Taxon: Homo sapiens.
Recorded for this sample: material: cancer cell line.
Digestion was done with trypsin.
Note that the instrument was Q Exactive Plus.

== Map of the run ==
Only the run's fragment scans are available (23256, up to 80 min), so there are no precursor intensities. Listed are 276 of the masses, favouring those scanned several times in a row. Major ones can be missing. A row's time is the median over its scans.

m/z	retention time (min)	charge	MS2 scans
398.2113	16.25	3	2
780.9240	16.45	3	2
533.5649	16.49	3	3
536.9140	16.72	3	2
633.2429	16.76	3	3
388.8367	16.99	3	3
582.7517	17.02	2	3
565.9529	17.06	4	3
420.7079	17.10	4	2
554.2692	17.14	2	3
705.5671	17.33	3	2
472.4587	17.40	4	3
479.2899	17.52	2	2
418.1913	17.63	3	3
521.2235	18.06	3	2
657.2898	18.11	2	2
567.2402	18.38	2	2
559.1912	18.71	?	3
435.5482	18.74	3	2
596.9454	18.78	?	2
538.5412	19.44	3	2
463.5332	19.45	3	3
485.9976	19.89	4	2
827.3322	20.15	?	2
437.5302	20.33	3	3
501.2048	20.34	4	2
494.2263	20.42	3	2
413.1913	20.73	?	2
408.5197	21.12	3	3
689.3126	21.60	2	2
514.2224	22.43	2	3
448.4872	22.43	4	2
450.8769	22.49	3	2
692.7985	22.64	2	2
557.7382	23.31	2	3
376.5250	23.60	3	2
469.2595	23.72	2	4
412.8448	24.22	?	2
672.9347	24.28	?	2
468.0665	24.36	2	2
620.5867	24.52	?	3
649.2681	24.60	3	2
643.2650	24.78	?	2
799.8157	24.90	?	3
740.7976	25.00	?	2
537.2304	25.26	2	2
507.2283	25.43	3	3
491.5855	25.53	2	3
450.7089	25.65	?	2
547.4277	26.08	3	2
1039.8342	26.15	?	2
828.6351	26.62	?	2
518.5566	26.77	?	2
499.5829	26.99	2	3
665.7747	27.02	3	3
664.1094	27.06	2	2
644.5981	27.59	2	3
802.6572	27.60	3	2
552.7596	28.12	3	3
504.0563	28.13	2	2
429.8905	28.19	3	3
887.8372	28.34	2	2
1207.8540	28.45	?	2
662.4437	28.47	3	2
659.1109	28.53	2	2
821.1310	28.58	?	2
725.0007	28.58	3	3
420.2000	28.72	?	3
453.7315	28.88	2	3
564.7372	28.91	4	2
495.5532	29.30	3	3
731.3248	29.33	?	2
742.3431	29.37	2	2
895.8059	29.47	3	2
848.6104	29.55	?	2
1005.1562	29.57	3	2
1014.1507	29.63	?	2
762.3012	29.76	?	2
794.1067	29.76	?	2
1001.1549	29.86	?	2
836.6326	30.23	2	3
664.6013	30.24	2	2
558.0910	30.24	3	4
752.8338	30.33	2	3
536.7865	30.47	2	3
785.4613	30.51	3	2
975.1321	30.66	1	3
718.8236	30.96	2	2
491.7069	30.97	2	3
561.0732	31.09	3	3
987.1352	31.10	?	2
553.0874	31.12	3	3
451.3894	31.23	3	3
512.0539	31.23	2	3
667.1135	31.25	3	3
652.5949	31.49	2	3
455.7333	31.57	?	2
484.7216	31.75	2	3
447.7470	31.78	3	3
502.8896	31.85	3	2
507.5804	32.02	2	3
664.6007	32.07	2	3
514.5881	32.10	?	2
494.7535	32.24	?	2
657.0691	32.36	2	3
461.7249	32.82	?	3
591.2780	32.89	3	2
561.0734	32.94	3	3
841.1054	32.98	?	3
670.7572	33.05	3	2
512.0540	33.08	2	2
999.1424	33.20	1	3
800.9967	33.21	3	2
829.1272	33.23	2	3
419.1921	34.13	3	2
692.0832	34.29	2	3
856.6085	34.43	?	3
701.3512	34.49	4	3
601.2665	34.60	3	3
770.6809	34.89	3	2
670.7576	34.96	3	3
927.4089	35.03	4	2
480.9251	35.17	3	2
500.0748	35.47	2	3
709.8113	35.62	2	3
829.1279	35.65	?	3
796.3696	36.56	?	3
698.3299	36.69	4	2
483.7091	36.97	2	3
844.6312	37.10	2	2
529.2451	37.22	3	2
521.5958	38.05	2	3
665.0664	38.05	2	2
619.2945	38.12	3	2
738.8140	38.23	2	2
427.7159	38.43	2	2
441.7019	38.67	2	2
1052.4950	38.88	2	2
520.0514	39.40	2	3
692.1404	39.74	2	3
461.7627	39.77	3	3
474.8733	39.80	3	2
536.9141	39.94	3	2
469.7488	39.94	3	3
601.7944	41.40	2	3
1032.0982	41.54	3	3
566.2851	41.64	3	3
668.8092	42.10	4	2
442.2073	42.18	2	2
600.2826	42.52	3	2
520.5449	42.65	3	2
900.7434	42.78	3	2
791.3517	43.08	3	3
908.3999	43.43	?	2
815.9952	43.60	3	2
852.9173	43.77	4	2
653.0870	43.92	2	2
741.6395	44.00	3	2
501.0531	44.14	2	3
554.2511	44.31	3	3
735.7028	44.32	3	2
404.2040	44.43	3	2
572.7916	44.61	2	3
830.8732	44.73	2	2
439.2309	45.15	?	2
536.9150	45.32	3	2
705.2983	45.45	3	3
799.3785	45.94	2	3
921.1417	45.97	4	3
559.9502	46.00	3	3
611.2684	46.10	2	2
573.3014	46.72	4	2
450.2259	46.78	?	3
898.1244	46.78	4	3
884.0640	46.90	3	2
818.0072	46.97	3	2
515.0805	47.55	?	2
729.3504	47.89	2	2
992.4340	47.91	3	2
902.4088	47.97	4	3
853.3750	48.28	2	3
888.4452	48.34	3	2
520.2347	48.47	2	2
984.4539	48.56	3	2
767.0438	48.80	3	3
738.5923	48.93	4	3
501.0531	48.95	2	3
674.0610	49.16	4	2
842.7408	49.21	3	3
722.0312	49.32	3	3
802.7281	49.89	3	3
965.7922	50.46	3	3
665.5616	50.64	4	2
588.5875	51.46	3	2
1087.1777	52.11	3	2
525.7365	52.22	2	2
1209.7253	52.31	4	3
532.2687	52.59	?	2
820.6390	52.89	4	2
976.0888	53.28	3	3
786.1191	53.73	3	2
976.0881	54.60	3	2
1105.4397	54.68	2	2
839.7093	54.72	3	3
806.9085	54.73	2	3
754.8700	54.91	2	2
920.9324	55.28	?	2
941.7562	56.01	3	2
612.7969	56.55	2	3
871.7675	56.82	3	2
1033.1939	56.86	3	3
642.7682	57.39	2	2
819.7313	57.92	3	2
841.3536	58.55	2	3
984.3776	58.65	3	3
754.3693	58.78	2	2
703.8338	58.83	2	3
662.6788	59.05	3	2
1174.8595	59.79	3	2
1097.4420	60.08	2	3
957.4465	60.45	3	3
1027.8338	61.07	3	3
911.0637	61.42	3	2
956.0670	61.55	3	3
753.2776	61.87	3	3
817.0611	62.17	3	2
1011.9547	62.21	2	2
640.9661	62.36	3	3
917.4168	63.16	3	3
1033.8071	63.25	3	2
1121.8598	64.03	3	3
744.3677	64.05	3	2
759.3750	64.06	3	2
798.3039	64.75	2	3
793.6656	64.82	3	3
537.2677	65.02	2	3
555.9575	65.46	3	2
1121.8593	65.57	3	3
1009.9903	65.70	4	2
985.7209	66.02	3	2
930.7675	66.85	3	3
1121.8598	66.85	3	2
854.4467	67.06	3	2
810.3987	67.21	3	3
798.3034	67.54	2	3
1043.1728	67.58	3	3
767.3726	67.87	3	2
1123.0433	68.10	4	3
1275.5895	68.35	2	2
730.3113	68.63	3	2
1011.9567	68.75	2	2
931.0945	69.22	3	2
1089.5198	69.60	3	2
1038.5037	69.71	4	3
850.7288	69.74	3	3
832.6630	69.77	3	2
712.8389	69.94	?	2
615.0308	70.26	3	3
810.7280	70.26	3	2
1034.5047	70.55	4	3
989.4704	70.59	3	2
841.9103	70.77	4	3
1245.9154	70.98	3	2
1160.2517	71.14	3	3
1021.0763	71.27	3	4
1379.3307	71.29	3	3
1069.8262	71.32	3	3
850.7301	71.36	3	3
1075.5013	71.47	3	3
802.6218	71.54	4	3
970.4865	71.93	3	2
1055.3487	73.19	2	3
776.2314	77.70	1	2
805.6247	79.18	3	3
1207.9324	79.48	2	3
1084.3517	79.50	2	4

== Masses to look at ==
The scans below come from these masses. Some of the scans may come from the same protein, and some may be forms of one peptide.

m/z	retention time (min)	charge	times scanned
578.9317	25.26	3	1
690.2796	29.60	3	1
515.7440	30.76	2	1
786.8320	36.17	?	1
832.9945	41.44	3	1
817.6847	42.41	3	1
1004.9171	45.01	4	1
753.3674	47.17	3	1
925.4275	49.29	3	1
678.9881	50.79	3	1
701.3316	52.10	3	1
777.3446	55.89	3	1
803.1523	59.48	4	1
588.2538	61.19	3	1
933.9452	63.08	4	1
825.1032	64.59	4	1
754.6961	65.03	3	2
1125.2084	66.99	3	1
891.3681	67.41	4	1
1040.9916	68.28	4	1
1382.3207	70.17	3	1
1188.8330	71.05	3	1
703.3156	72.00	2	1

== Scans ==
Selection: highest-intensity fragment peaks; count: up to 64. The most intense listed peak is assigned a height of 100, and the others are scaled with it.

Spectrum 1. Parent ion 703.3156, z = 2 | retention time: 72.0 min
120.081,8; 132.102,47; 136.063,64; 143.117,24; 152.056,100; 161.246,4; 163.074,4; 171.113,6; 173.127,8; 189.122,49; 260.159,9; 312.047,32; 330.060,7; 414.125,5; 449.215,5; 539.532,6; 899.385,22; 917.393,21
Interpreted peaks: y1 (132.102), y2 (189.122), y3 (260.159), b2 (171.113), a2 (143.117), immonium F (120.081)
Suggested sequence: IGTSTSFDS[+79.9663]GIAGL, probability 20%; or IGTSTS[+79.9663]FDSGIAGL, probability 20%; or IGTS[+79.9663]TSFDSGIAGL, probability 20%; or IGTST[+79.9663]SFDSGIAGL, probability 10%
Localization is not certain.

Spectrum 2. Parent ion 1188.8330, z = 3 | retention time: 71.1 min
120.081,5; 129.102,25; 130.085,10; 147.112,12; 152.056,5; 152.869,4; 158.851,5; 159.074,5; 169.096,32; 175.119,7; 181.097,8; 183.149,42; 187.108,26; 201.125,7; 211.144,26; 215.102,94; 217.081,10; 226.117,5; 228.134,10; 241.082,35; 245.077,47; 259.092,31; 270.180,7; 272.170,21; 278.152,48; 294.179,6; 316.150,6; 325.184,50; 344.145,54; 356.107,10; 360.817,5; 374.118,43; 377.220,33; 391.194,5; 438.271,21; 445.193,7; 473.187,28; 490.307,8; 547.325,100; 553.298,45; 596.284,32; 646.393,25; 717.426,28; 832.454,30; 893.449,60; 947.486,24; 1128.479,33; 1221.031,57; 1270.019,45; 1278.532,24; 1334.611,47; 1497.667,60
Interpreted peaks: y1 (147.112), y2 (278.152), y3 (377.220), y4 (490.307), y5 (547.325), y6 (646.393), y7 (717.426), y8 (832.454), y9 (947.486), y12 (1334.611), b2 (215.102), b3 (344.145), b4 (473.187), y1-18 (129.102), y1-17 (130.085), y21-98^2+ (1128.479), y27-98^2+ (1497.667), a2 (187.108), a3 (316.150), a4 (445.193), int(PL-28) (183.149), int(PL) (211.144), int(DE-28) (217.081), int(LN) (228.134), int(EE-18) (241.082), int(DE) (245.077), int(EE) (259.092), int(VGL) (270.180), int(PLN) (325.184), int(DEE-18) (356.107), int(DEE) (374.118), int(PLNL) (438.271), int(PLNLD) (553.298)
Suggested sequence: VDEEPLNLDWGEDHDS[+79.9663]ALDEEEDDAVGLVMK, probability 90%

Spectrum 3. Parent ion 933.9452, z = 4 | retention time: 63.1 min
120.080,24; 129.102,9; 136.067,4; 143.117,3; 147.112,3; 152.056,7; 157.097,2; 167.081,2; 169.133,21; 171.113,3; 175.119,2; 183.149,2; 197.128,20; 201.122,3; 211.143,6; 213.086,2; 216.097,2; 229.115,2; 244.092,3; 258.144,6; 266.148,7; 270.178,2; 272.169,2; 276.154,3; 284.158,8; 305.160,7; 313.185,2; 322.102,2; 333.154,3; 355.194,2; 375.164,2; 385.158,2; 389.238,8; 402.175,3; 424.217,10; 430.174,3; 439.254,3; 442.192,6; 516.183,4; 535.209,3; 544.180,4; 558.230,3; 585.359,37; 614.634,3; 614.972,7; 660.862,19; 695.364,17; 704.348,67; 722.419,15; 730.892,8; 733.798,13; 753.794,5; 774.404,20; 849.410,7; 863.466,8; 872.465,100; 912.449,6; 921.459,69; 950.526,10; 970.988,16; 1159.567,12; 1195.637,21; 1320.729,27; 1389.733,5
Interpreted peaks: none
Suggested sequence: unidentified

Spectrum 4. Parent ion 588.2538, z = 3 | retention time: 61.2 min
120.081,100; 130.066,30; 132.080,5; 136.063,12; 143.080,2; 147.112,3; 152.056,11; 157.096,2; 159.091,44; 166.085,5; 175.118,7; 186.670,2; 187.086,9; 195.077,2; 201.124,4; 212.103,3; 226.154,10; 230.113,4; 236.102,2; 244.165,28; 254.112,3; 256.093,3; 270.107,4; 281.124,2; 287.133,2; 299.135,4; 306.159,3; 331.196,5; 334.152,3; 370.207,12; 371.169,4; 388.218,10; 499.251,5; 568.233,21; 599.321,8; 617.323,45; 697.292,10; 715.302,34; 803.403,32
Interpreted peaks: y1 (147.112), y2 (244.165), y3 (331.196), y4 (388.218), y6 (617.323), y7 (803.403), b2 (143.080), b3 (230.113), y2-18 (226.154), y3-18^2+ (157.096), y4-18 (370.207), y5-17 (499.251), b3-18 (212.103), b4-98 (299.135), b7-98 (568.233), b8-98 (715.302), int(PDG) (270.107), int(TQG) (287.133), int(FW-28) (306.159), int(FW) (334.152), immonium F (120.081), immonium W (159.091)
Suggested sequence: AASS[+79.9663]PDGFFWTQGSPK, probability 90%; or AAS[+79.9663]SPDGFFWTQGSPK, probability 5%
Localization is not certain.

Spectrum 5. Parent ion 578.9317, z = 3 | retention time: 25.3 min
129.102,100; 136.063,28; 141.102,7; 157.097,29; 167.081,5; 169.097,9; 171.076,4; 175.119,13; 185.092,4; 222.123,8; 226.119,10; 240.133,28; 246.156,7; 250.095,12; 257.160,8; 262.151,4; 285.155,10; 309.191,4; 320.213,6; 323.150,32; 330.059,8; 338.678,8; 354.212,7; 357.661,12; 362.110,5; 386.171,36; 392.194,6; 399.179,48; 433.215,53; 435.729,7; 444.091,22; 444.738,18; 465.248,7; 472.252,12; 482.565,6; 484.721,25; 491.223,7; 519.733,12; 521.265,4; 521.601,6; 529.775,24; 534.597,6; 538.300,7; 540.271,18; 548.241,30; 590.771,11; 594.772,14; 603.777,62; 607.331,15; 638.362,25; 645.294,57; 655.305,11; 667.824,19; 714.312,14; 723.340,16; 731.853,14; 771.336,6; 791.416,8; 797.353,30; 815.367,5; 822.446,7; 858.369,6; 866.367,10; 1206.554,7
Interpreted peaks: y1 (175.119), y2 (262.151), y4 (433.215), y5 (548.241), y6 (645.294), y6^2+ (323.150), b2 (157.097), b3 (285.155), b7 (638.362), b9 (822.446), y7-98 (714.312), y7-98^2+ (357.661), y8-98 (815.367), b16-98^2+ (731.853), a2 (129.102), a3 (257.160), int(PAG) (226.119), int(QKP) (354.212)
Suggested sequence: GVQKPAGPSTS[+79.9663]PDGNSR, probability 98%

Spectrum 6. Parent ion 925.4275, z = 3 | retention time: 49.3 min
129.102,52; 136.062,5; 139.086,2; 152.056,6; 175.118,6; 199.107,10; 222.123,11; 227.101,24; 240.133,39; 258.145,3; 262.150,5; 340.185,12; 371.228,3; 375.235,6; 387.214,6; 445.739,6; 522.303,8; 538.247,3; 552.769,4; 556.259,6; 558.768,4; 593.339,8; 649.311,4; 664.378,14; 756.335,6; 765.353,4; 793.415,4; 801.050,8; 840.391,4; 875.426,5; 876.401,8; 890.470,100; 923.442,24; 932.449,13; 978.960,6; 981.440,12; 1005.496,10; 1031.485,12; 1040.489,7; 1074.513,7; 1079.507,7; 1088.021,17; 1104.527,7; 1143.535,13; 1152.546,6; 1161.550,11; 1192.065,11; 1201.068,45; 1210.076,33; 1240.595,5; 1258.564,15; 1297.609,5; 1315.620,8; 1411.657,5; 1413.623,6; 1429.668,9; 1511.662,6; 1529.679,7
Interpreted peaks: y1 (175.118), y2 (262.150), y3 (375.235), y4 (522.303), y5 (593.339), y6 (664.378), y7 (793.415), y8 (890.470), y8^2+ (445.739), y9 (1005.496), y18^2+ (981.440), b2 (258.145), y10-98 (1074.513), y11-98 (1161.550), y13-98 (1315.620), y14-98 (1429.668), y18-98^2+ (932.449), y20-98^2+ (1040.489), y23-98^2+ (1210.076), b2-18 (240.133), b10-18^2+ (558.768), int(PE-28) (199.107), int(PE) (227.101), int(PEL) (340.185), int(PELSE) (556.259)
Suggested sequence: EKPELSEPSHLNGPSS[+79.9663]DPEAAFLSR, probability 65%; or EKPELSEPSHLNGPS[+79.9663]SDPEAAFLSR, probability 25%; or EKPELSEPS[+79.9663]HLNGPSSDPEAAFLSR, probability 10%
Localization is not certain.

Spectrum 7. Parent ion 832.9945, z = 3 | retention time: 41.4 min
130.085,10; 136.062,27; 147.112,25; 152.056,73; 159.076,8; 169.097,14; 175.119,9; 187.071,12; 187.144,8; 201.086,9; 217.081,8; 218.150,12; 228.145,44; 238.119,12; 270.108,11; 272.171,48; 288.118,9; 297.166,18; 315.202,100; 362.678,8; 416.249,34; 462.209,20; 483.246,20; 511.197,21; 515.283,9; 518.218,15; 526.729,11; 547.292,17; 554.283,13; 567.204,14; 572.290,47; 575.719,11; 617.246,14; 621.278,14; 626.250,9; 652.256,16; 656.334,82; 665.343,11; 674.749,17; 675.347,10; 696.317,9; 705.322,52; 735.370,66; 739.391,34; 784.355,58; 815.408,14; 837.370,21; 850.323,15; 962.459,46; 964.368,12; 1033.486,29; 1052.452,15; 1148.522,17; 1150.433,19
Interpreted peaks: y1 (147.112), y2 (218.150), y3 (315.202), y4 (416.249), y5 (547.292), y6 (675.347), y9 (962.459), y10 (1033.486), y11 (1148.522), b2 (228.145), b5 (652.256), y1-17 (130.085), y8-18 (815.408), b3-98 (297.166), b4-98 (483.246), b5-98 (554.283), b7-98 (850.323), b8-98 (964.368), b9-98^2+ (511.197), b10-98 (1150.433), b10-98^2+ (575.719), int(GT) (159.076), int(PA) (169.097), int(GE) (187.071), int(AE) (201.086), int(TD) (217.081), int(GET-18) (270.108), int(GET) (288.118)
Suggested sequence: RAS[+79.9663]WAS[+79.9663]ENGETDAEGTQMTPAK, probability 99%

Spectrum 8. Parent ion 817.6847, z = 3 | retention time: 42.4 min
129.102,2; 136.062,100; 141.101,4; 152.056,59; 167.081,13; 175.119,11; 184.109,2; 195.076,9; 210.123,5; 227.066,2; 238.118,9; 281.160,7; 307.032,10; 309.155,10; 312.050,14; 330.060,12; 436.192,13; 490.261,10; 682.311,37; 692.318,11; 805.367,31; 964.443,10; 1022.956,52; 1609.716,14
Interpreted peaks: none
Suggested sequence: none found

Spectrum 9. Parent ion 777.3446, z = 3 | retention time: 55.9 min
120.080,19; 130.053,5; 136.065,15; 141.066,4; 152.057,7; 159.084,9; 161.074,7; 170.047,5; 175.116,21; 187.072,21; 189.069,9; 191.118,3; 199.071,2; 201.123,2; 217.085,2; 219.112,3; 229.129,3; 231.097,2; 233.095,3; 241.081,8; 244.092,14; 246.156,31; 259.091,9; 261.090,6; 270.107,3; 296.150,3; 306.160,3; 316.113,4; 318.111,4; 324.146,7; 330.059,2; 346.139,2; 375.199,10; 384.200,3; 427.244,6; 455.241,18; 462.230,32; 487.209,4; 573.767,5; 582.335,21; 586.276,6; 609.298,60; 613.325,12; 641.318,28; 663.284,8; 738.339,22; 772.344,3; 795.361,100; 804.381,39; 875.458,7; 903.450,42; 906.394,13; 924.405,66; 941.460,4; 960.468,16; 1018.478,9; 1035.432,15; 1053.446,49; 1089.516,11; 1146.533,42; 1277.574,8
Interpreted peaks: y1 (175.116), y2 (246.156), y3 (375.199), y4 (462.230), y5 (609.298), y6 (738.339), y7 (795.361), y8 (924.405), y9 (1053.446), b2 (219.112), b4 (455.241), b5 (641.318), b6 (804.381), b7 (903.450), b8 (960.468), b9 (1089.516), b10 (1146.533), b10^2+ (573.767), b11 (1277.574), y2-17 (229.129), y5-18^2+ (296.150), y8-18 (906.394), y9-18 (1035.432), a2 (191.118), a4 (427.244), a5 (613.325), a7 (875.458), int(GM-28) (161.074), int(GE) (187.072), int(GM) (189.069), int(EE-28) (231.097), int(ME-28) (233.095), int(EE-18) (241.081), int(GEG) (244.092), int(EE) (259.091), int(ME) (261.090), int(EEG) (316.113), int(EGM) (318.111), int(HW) (324.146), int(FVH) (384.200), int(HWY) (487.209), int(VHWY) (586.276), immonium F (120.080)
Suggested sequence: AFVHWYVGEGMEEGEFSEAR, probability 99%

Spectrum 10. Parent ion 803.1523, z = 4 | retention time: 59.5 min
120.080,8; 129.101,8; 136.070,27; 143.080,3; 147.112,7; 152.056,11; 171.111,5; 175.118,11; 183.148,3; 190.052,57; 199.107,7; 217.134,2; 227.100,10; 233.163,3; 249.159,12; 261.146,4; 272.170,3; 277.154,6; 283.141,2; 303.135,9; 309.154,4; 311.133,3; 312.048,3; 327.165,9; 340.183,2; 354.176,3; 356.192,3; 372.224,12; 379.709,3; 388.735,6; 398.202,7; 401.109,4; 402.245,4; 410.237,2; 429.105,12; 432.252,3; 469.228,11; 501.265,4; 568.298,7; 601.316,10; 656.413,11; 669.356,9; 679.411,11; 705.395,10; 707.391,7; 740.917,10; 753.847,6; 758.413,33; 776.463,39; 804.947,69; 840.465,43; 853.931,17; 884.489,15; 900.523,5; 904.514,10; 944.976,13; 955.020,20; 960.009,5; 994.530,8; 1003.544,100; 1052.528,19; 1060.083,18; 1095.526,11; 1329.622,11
Interpreted peaks: y1 (147.112), y3 (372.224), y6 (679.411), y7 (776.463), y7^2+ (388.735), y8 (904.514), b6 (656.413), b8 (900.523), y1-18 (129.101), immonium F (120.080)
Suggested sequence: KLFAPVPFPSGSTEDVS[+79.9663]PSGPQQPPPLPQK, probability 35%; or KLFAPVPFPSGSTEDVSPS[+79.9663]GPQQPPPLPQK, probability 10%; or KLFAPVPFPS[+79.9663]GSTEDVSPSGPQQPPPLPQK, probability 5%; or KLFAPVPFPSGS[+79.9663]TEDVSPSGPQQPPPLPQK, probability 5%
Localization is not certain.

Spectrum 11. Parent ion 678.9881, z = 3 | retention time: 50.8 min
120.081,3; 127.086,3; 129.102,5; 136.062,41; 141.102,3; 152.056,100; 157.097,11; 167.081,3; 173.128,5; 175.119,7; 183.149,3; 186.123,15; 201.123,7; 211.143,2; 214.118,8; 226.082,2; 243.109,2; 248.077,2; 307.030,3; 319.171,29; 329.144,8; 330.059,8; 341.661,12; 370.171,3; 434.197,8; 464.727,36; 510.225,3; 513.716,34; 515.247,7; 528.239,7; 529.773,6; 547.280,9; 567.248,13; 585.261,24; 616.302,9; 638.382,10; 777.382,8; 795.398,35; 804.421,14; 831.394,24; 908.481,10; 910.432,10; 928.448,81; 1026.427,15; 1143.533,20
Interpreted peaks: y1 (175.119), y3 (319.171), y4 (434.197), y5 (547.280), y9 (1026.427), y9^2+ (513.716), b4 (329.144), b7 (528.239), b8 (585.261), b10 (795.398), b11 (908.481), y6-98 (616.302), y8-98 (831.394), y9-98 (928.448), y9-98^2+ (464.727), y10-98^2+ (515.247), b2-18 (167.081), b7-18 (510.225), b8-18 (567.248), b10-18 (777.382), a2 (157.097), int(PL-28) (183.149), int(PL) (211.143), int(PSGGA) (370.171)
Suggested sequence: SPSGGAAGPLLTPSQS[+79.9663]LDGSR, probability 90%; or SPSGGAAGPLLTPS[+79.9663]QSLDGSR, probability 10%
Localization is not certain.

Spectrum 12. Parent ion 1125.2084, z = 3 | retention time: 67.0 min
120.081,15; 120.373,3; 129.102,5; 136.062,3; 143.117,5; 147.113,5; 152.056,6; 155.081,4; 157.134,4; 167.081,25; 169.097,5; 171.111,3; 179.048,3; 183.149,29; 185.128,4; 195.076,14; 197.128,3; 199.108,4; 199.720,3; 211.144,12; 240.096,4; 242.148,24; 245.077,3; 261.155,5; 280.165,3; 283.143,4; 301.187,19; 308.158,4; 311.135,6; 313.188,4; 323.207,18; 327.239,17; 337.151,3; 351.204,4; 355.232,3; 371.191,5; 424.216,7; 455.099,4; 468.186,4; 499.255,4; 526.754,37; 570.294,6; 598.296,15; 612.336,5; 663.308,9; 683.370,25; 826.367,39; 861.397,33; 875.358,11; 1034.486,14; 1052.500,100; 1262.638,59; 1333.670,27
Interpreted peaks: y1 (147.113), y2 (261.155), y5 (598.296), y9 (1052.500), y9^2+ (526.754), y11 (1262.638), y12 (1333.670), b2 (185.128), b3 (242.148), b4 (355.232), b6 (612.336), b7 (683.370), y1-18 (129.102), y9-18 (1034.486), a2 (157.134), a4 (327.239), int(GL-28) (143.117), int(PG) (155.081), int(AP) (169.097), int(GL) (171.111), int(PI-28) (183.149), int(PI) (211.144), int(ED) (245.077), int(QAI) (313.188), int(LEQ) (371.191), int(PLEDHA) (663.308), immonium F (120.081)
Suggested sequence: LAGLEQAILS[+79.9663]PGQNSGNYFAPIPLEDHAENK, probability 65%; or LAGLEQAILSPGQNS[+79.9663]GNYFAPIPLEDHAENK, probability 20%
Localization is not certain.

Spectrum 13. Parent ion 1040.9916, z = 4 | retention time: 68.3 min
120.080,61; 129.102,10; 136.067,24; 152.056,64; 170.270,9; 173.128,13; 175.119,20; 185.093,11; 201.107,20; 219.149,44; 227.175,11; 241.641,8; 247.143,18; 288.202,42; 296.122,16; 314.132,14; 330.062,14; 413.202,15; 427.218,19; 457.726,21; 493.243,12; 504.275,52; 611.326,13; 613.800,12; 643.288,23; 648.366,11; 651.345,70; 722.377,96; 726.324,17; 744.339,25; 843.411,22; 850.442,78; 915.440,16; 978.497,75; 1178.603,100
Interpreted peaks: y1 (175.119), y2 (288.202), y4 (504.275), y5 (651.345), y6 (722.377), y7 (850.442), y8 (978.497), y10 (1178.603), b2 (247.143), a2 (219.149), int(PS) (185.093), int(PSE-18) (296.122), int(PSE) (314.132), int(PSEI) (427.218), int(PSEITD) (643.288), immonium F (120.080)
Suggested sequence: VFPSEITDTVAASTAQS[+79.9663]PGM[+15.9949]NLSHSASSLSLQQAFSELR, probability 25%; or VFPS[+79.9663]EITDTVAASTAQSPGM[+15.9949]NLSHSASSLSLQQAFSELR, probability 5%; or VFPSEITDTVAAS[+79.9663]TAQSPGM[+15.9949]NLSHSASSLSLQQAFSELR, probability 5%
Localization is not certain.

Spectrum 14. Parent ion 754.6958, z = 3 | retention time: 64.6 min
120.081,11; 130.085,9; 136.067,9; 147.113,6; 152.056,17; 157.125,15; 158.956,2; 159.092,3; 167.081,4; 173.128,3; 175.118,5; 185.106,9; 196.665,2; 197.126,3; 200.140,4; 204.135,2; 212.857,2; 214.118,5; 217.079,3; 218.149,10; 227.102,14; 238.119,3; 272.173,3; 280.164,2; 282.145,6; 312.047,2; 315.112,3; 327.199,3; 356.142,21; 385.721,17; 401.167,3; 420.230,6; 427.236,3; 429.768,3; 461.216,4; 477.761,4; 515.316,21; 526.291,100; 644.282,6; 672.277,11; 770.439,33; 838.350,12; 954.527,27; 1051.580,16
Interpreted peaks: y1 (147.113), y2 (218.149), y5 (515.316), y8 (770.439), y8^2+ (385.721), y10 (954.527), y10^2+ (477.761), y11 (1051.580), y11^2+ (526.291), b5 (672.277), y1-17 (130.085), y2-18 (200.140), y9-18^2+ (420.230), b3-98 (280.164), b4-98 (427.236), b7-18 (838.350), a5 (644.282), int(PE) (227.102), int(PSP) (282.145), int(PEE) (356.142), immonium F (120.081)
Suggested sequence: IPS[+79.9663]FFPSPEEPPSPSAPSIAK, probability 80%; or IPSFFPS[+79.9663]PEEPPSPSAPSIAK, probability 10%
Localization is not certain.

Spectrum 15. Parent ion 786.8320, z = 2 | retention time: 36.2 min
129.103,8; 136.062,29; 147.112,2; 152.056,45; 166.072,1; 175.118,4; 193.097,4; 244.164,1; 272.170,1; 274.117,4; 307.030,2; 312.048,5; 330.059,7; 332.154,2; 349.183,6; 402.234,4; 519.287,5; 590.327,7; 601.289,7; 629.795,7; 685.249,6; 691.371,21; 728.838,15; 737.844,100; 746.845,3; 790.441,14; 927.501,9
Interpreted peaks: y1 (175.118), y3 (349.183), y5 (519.287), y6 (590.327), y7 (691.371), y8 (790.441), y9 (927.501), y12^2+ (601.289), y13^2+ (629.795), y3-17 (332.154), b3-98 (274.117), b7-98 (685.249), prec-98^2+ (737.844)
Suggested sequence: S[+79.9663]FGGGC[+57.0215]HVTAAVSSR, probability 99%

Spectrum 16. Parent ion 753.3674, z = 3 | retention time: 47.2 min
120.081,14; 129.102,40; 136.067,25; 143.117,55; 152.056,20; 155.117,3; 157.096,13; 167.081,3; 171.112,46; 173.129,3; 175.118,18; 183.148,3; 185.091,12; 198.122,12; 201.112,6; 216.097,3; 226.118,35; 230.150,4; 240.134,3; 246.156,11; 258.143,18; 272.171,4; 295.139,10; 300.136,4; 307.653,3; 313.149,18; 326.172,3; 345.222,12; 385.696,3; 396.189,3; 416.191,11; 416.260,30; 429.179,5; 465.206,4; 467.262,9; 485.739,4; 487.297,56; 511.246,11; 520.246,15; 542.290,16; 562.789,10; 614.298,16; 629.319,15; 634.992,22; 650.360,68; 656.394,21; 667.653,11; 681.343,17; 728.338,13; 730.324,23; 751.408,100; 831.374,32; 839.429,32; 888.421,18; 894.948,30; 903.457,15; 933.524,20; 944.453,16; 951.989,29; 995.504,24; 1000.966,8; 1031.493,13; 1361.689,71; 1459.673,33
Interpreted peaks: y1 (175.118), y2 (246.156), y3 (345.222), y4 (416.260), y5 (487.297), y6 (650.360), y7 (751.408), y9 (1031.493), y13 (1459.673), y13^2+ (730.324), y16^2+ (888.421), y18^2+ (1000.966), y18^3+ (667.653), b2 (171.112), b3 (258.143), b12^2+ (614.298), y9-98 (933.524), y9-98^2+ (467.262), y13-98 (1361.689), y13-98^2+ (681.343), y16-98^2+ (839.429), y17-98^2+ (903.457), y18-98^2+ (951.989), y19-98^2+ (995.504), b3-18 (240.134), a2 (143.117), a3 (230.150), int(SP-28) (157.096), int(SP-18) (167.081), int(SP) (185.091), int(PQ-28) (198.122), int(QS) (216.097), int(PQ) (226.118), int(SPQ-18) (295.139), int(PMA) (300.136), int(SPQ) (313.149), int(PMAE) (429.179), int(PQSTK) (542.290)
Suggested sequence: AVSPQSTKPMAES[+79.9663]ITYAAVAR, probability 85%; or AVSPQSTKPMAESIT[+79.9663]YAAVAR, probability 15%
Localization is not certain.

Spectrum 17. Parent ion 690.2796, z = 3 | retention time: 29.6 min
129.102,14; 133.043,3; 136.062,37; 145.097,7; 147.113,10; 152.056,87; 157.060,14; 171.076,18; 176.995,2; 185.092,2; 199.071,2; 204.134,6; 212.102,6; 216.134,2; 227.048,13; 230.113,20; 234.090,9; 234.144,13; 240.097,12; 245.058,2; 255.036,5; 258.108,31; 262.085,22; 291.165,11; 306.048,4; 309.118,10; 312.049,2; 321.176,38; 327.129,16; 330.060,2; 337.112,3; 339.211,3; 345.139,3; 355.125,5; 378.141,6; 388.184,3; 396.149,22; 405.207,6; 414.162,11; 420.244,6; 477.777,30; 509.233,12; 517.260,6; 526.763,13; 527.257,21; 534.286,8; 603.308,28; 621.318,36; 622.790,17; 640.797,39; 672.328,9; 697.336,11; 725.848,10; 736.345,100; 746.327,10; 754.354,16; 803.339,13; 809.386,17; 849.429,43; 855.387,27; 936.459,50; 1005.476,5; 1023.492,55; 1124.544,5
Interpreted peaks: y1 (147.113), y2 (204.134), y3 (291.165), y4 (405.207), y6 (603.308), y14^2+ (746.327), y16^2+ (803.339), b2 (262.085), y1-18 (129.102), y4-17 (388.184), y7-98 (672.328), y8-98 (809.386), y14-98^2+ (697.336), y15-98^2+ (725.848), y16-98^2+ (754.354), y18-98^2+ (855.387), a2 (234.090), immonium C(cam) (133.043)
Suggested sequence: TC[+57.0215]SDGGPSSELAHS[+79.9663]PTNSGK, probability 98%

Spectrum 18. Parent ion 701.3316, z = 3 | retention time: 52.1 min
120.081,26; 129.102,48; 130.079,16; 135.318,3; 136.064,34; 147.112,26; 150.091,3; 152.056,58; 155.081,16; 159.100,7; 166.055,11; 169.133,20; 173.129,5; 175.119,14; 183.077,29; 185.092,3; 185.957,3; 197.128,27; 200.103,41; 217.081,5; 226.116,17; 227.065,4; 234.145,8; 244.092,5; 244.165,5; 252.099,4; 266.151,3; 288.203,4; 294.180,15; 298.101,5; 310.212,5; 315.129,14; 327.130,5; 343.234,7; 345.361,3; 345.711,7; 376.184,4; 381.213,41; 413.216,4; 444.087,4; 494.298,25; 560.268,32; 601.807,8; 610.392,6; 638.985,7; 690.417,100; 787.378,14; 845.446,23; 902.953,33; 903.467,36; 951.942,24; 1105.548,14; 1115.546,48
Interpreted peaks: y1 (147.112), y2 (294.180), y3 (381.213), y4 (494.298), y6 (690.417), y6^2+ (345.711), y17^2+ (951.942), b2 (200.103), b3 (315.129), y1-18 (129.102), y16-98^2+ (845.446), y17-98^2+ (902.953), b2-17 (183.077), b3-17 (298.101), int(VP-28) (169.133), int(VP) (197.128), int(DT) (217.081), int(QD) (244.092), int(PVI) (310.212), immonium F (120.081)
Suggested sequence: AQDTISRGSDDS[+79.9663]VPVISFK, probability 40%; or AQDTISRGS[+79.9663]DDSVPVISFK, probability 25%; or AQDTIS[+79.9663]RGSDDSVPVISFK, probability 20%
Localization is not certain.

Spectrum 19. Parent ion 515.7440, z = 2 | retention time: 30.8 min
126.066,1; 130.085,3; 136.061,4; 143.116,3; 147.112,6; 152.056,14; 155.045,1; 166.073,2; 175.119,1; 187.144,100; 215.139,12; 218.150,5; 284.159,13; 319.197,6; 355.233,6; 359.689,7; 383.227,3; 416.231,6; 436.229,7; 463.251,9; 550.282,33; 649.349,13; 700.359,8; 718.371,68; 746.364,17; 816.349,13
Interpreted peaks: y1 (147.112), y2 (218.150), y3 (319.197), y5 (463.251), y6 (550.282), y7 (649.349), y8 (816.349), b2 (215.139), y1-17 (130.085), y8-98 (718.371), y8-98^2+ (359.689), y9-98^2+ (416.231), b3-98 (284.159), b4-98 (383.227), a2 (187.144)
Suggested sequence: TIS[+79.9663]VSGSTAK, probability 99%

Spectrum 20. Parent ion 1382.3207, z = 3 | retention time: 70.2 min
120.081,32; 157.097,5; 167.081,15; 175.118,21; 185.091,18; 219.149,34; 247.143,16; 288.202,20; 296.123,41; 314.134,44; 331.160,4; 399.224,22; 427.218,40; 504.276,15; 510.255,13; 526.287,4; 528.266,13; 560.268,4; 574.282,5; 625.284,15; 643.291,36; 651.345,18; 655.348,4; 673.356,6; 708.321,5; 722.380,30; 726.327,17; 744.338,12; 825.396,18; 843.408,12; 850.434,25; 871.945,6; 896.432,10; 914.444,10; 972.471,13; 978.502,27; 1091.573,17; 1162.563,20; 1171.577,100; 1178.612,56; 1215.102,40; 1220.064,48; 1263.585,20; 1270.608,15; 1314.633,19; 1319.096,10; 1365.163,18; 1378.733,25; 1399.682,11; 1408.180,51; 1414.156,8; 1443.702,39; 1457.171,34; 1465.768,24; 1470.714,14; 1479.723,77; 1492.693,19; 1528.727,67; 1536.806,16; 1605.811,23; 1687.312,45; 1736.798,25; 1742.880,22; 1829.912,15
Interpreted peaks: y1 (175.118), y2 (288.202), y4 (504.276), y5 (651.345), y6 (722.380), y7 (850.434), y8 (978.502), y9 (1091.573), y10 (1178.612), y12 (1378.733), y13 (1465.768), y14 (1536.806), y26^2+ (1414.156), y29^2+ (1528.727), y33^2+ (1736.798), b2 (247.143), b5 (560.268), b6 (673.356), y15-98 (1605.811), y15-18^2+ (843.408), y16-98 (1742.880), y16-98^2+ (871.945), y17-98 (1829.912), y22-98^2+ (1171.577), y23-98^2+ (1215.102), y24-18^2+ (1319.096), y25-98^2+ (1314.633), y26-98^2+ (1365.163), y29-98^2+ (1479.723), b6-18 (655.348), b9-18 (972.471), a2 (219.149), int(PS-28) (157.097), int(PS-18) (167.081), int(PS) (185.091), int(PSE-18) (296.123), int(PSE) (314.134), int(AAST) (331.160), int(PSEI) (427.218), int(PSEIT) (528.266), int(PSEITD) (643.291), immonium F (120.081)
Suggested sequence: VFPSEITDTVAASTAQSPGMNLSHS[+79.9663]ASSLSLQQAFSELR, probability 95%

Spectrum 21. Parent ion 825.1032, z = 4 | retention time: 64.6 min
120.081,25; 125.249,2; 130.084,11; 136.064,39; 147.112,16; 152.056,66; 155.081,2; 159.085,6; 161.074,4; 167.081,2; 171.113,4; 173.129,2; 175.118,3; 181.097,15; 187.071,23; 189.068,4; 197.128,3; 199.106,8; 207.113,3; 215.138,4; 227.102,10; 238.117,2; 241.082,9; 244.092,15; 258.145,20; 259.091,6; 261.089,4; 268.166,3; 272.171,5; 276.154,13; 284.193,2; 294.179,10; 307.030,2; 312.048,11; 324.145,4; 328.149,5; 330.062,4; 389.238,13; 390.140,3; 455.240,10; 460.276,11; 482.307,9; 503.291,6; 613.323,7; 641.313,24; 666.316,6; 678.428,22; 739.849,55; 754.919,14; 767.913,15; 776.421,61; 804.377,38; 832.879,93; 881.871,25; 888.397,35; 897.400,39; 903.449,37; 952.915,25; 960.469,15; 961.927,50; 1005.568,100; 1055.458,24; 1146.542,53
Compared with scan 9, this peptide measures about 967.37 Da heavier. Recurring here: that scan's b4, b5, b6, b7, b8 and b10.
Interpreted peaks: y1 (147.112), y2 (276.154), y3 (389.238), y4 (460.276), y15^2+ (881.871), b4 (455.240), b5 (641.313), b6 (804.377), b7 (903.449), b8 (960.469), b10 (1146.542), y1-17 (130.084), y2-18 (258.145), y8-18 (888.397), y12-98^2+ (666.316), y13-98^2+ (739.849), y15-98^2+ (832.879), y16-98^2+ (897.400), y17-98^2+ (961.927), a5 (613.323), int(GM-28) (161.074), int(GE) (187.071), int(GM) (189.068), int(EE-18) (241.082), int(GEG) (244.092), int(EE) (259.091), int(ME) (261.089), int(HW) (324.145), immonium F (120.081)
Suggested sequence: AFVHWYVGEGMEEGEFS[+79.9663]EAREDMAALEK, probability 99%

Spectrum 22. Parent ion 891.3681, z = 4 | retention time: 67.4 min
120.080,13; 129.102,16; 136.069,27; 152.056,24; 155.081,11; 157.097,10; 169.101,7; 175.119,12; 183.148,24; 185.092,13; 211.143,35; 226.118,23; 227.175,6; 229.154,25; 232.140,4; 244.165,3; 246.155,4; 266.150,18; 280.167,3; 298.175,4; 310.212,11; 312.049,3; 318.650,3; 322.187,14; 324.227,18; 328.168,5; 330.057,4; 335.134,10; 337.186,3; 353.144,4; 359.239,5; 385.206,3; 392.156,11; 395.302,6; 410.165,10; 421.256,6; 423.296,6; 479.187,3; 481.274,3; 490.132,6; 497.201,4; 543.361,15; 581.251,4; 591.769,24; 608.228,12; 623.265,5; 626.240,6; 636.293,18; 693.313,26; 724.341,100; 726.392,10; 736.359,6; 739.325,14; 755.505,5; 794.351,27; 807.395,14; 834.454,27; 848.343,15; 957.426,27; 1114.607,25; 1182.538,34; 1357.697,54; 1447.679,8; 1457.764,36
Interpreted peaks: y1 (175.119), y2 (232.140), y5 (636.293), y5^2+ (318.650), y6 (693.313), y8 (957.426), y10 (1182.538), y10^2+ (591.769), y13 (1447.679), y13^2+ (724.341), b4-98 (353.144), b5-98 (410.165), b5-18 (490.132), b6-98 (497.201), b7-98 (626.240), b8-98 (739.325), a2 (155.081), int(PPA) (266.150), immonium F (120.080)
Suggested sequence: [-17.0265]-QAS[+79.9663]TGSELC[+57.0215]SPSPGSGSFGEEPPAPQYTGPFC[+57.0215]GR, probability 45%; or [-17.0265]-QAST[+79.9663]GSELC[+57.0215]SPSPGSGSFGEEPPAPQYTGPFC[+57.0215]GR, probability 20%; or [-17.0265]-QASTGSELC[+57.0215]S[+79.9663]PSPGSGSFGEEPPAPQYTGPFC[+57.0215]GR, probability 5%; or [-17.0265]-QASTGSELC[+57.0215]SPS[+79.9663]PGSGSFGEEPPAPQYTGPFC[+57.0215]GR, probability 5%
Localization is not certain.
Probable second peptide in the scan: LPIVNEDDELVAIIAR (2+, m/z 890.50): b2 (211.143), y2 (246.155), b3 (324.227), y3 (359.239), b4 (423.296), y5 (543.361), y10 (1114.607), y12 (1357.697)

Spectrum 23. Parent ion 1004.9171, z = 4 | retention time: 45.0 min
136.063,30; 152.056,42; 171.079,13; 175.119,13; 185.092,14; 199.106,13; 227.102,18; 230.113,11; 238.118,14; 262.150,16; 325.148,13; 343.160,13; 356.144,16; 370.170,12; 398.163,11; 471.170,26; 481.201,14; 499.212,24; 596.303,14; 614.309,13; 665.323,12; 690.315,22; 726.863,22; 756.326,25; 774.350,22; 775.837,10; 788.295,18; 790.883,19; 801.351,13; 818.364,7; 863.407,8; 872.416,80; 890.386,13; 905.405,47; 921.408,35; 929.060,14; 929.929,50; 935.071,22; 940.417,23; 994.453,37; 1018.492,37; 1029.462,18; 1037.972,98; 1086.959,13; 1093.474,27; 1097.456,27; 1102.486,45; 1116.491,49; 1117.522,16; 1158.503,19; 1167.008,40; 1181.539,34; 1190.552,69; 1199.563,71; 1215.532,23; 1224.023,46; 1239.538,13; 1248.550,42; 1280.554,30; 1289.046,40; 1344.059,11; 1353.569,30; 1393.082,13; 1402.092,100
Interpreted peaks: y1 (175.119), y2 (262.150), y12^2+ (775.837), y14^2+ (921.408), y17^2+ (1086.959), b7 (614.309), b8 (774.350), b11 (1029.462), b12 (1116.491), y12-98^2+ (726.863), y13-98^2+ (790.883), y14-98^2+ (872.416), y15-98^2+ (929.929), y16-98^2+ (994.453), y17-98^2+ (1037.972), y18-98^2+ (1102.486), y19-98^2+ (1167.008), y21-98^2+ (1289.046), y22-98^2+ (1353.569), y23-98^2+ (1402.092), b3-18 (238.118), b7-18 (596.303), b8-18 (756.326), b10-18 (940.417), int(PS) (185.092), int(PT) (199.106), int(PE) (227.102), int(GPTS) (343.160), int(PEE) (356.144), int(PEED) (471.170)
Suggested sequence: TGPTSGLC[+57.0215]PSASPEEDEESEDYQNS[+79.9663]ASIHQWRESR, probability 50%; or TGPTSGLC[+57.0215]PSASPEEDEESEDYQNSAS[+79.9663]IHQWRESR, probability 35%
Localization is not certain.

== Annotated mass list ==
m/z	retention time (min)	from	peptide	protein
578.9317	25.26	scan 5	GVQKPAGPSTS[+79.9663]PDGNSR	PRAG1
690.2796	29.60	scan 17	TC[+57.0215]SDGGPSSELAHS[+79.9663]PTNSGK	PRAG1
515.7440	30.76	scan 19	TIS[+79.9663]VSGSTAK	DMXL2
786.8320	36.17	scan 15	S[+79.9663]FGGGC[+57.0215]HVTAAVSSR	EIF4ENIF1
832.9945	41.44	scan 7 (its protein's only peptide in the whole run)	RAS[+79.9663]WAS[+79.9663]ENGETDAEGTQMTPAK	GTF3C1 (rests on one peptide)
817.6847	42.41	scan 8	unknown	-
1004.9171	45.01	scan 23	TGPTSGLC[+57.0215]PSASPEEDEESEDYQNS[+79.9663]ASIHQWRESR (site uncertain)	LAT2
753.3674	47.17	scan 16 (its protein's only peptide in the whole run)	AVSPQSTKPMAES[+79.9663]ITYAAVAR (site uncertain)	LAIR1 (rests on one peptide)
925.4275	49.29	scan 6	EKPELSEPSHLNGPSS[+79.9663]DPEAAFLSR (site uncertain)	WNK1
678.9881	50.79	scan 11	SPSGGAAGPLLTPSQS[+79.9663]LDGSR (site uncertain)	KCTD12
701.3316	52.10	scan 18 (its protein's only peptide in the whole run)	AQDTISRGSDDS[+79.9663]VPVISFK (site uncertain)	RPS6KC1 (rests on one peptide)
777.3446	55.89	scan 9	AFVHWYVGEGMEEGEFSEAR	TUBA1B (or a close relative)
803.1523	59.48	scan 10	KLFAPVPFPSGSTEDVS[+79.9663]PSGPQQPPPLPQK (only a guess)	PRAG1, if the peptide is right
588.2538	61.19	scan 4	AASS[+79.9663]PDGFFWTQGSPK (site uncertain)	PRAG1
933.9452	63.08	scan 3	unknown	-
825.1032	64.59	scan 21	AFVHWYVGEGMEEGEFS[+79.9663]EAREDMAALEK	TUBA1B (or a close relative)
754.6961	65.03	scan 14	IPS[+79.9663]FFPSPEEPPSPSAPSIAK (site uncertain)	AKAP13
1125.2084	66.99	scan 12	LAGLEQAILS[+79.9663]PGQNSGNYFAPIPLEDHAENK (site uncertain)	EIF4ENIF1
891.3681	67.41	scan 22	[-17.0265]-QAS[+79.9663]TGSELC[+57.0215]SPSPGSGSFGEEPPAPQYTGPFC[+57.0215]GR (only a guess)	SASH3, if the peptide is right
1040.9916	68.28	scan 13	VFPSEITDTVAASTAQS[+79.9663]PGM[+15.9949]NLSHSASSLSLQQAFSELR (only a guess)	WNK1, if the peptide is right
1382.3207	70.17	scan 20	VFPSEITDTVAASTAQSPGMNLSHS[+79.9663]ASSLSLQQAFSELR	WNK1
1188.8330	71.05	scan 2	VDEEPLNLDWGEDHDS[+79.9663]ALDEEEDDAVGLVMK	DMXL2
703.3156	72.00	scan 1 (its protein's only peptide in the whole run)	IGTSTSFDS[+79.9663]GIAGL (only a guess)	KIF20A, if the peptide is right (rests on one peptide)

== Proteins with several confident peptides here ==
- Scans 2 and 19: 2 peptides of DmX-like protein 2 (DMXL2, Q8TDJ6). These scans cover residues 1398-1407 and 1969-1999 of its 3036 residues.
- Scans 4, 5 and 17: 3 peptides of Inactive tyrosine-protein kinase PRAG1 (PRAG1, Q86YV5). These scans cover residues 138-154, 769-788 and 824-839 of its 1406 residues. Scan 10 may belong here too.
- Scans 6 and 20: 2 peptides of Serine/threonine-protein kinase WNK1 (WNK1, Q9H4A3). These scans cover residues 1273-1311 and 1997-2021 of its 2382 residues. Scan 13 may belong here too.
- Scans 9 and 21: 2 peptides of Tubulin alpha-1B chain (TUBA1B, P68363). These scans cover residues 403-430 of its 451 residues. Each could also come from a close relative.
- Scans 12 and 15: 2 peptides of Eukaryotic translation initiation factor 4E transporter (EIF4ENIF1, Q9NRA8). These scans cover residues 120-134 and 365-395 of its 985 residues.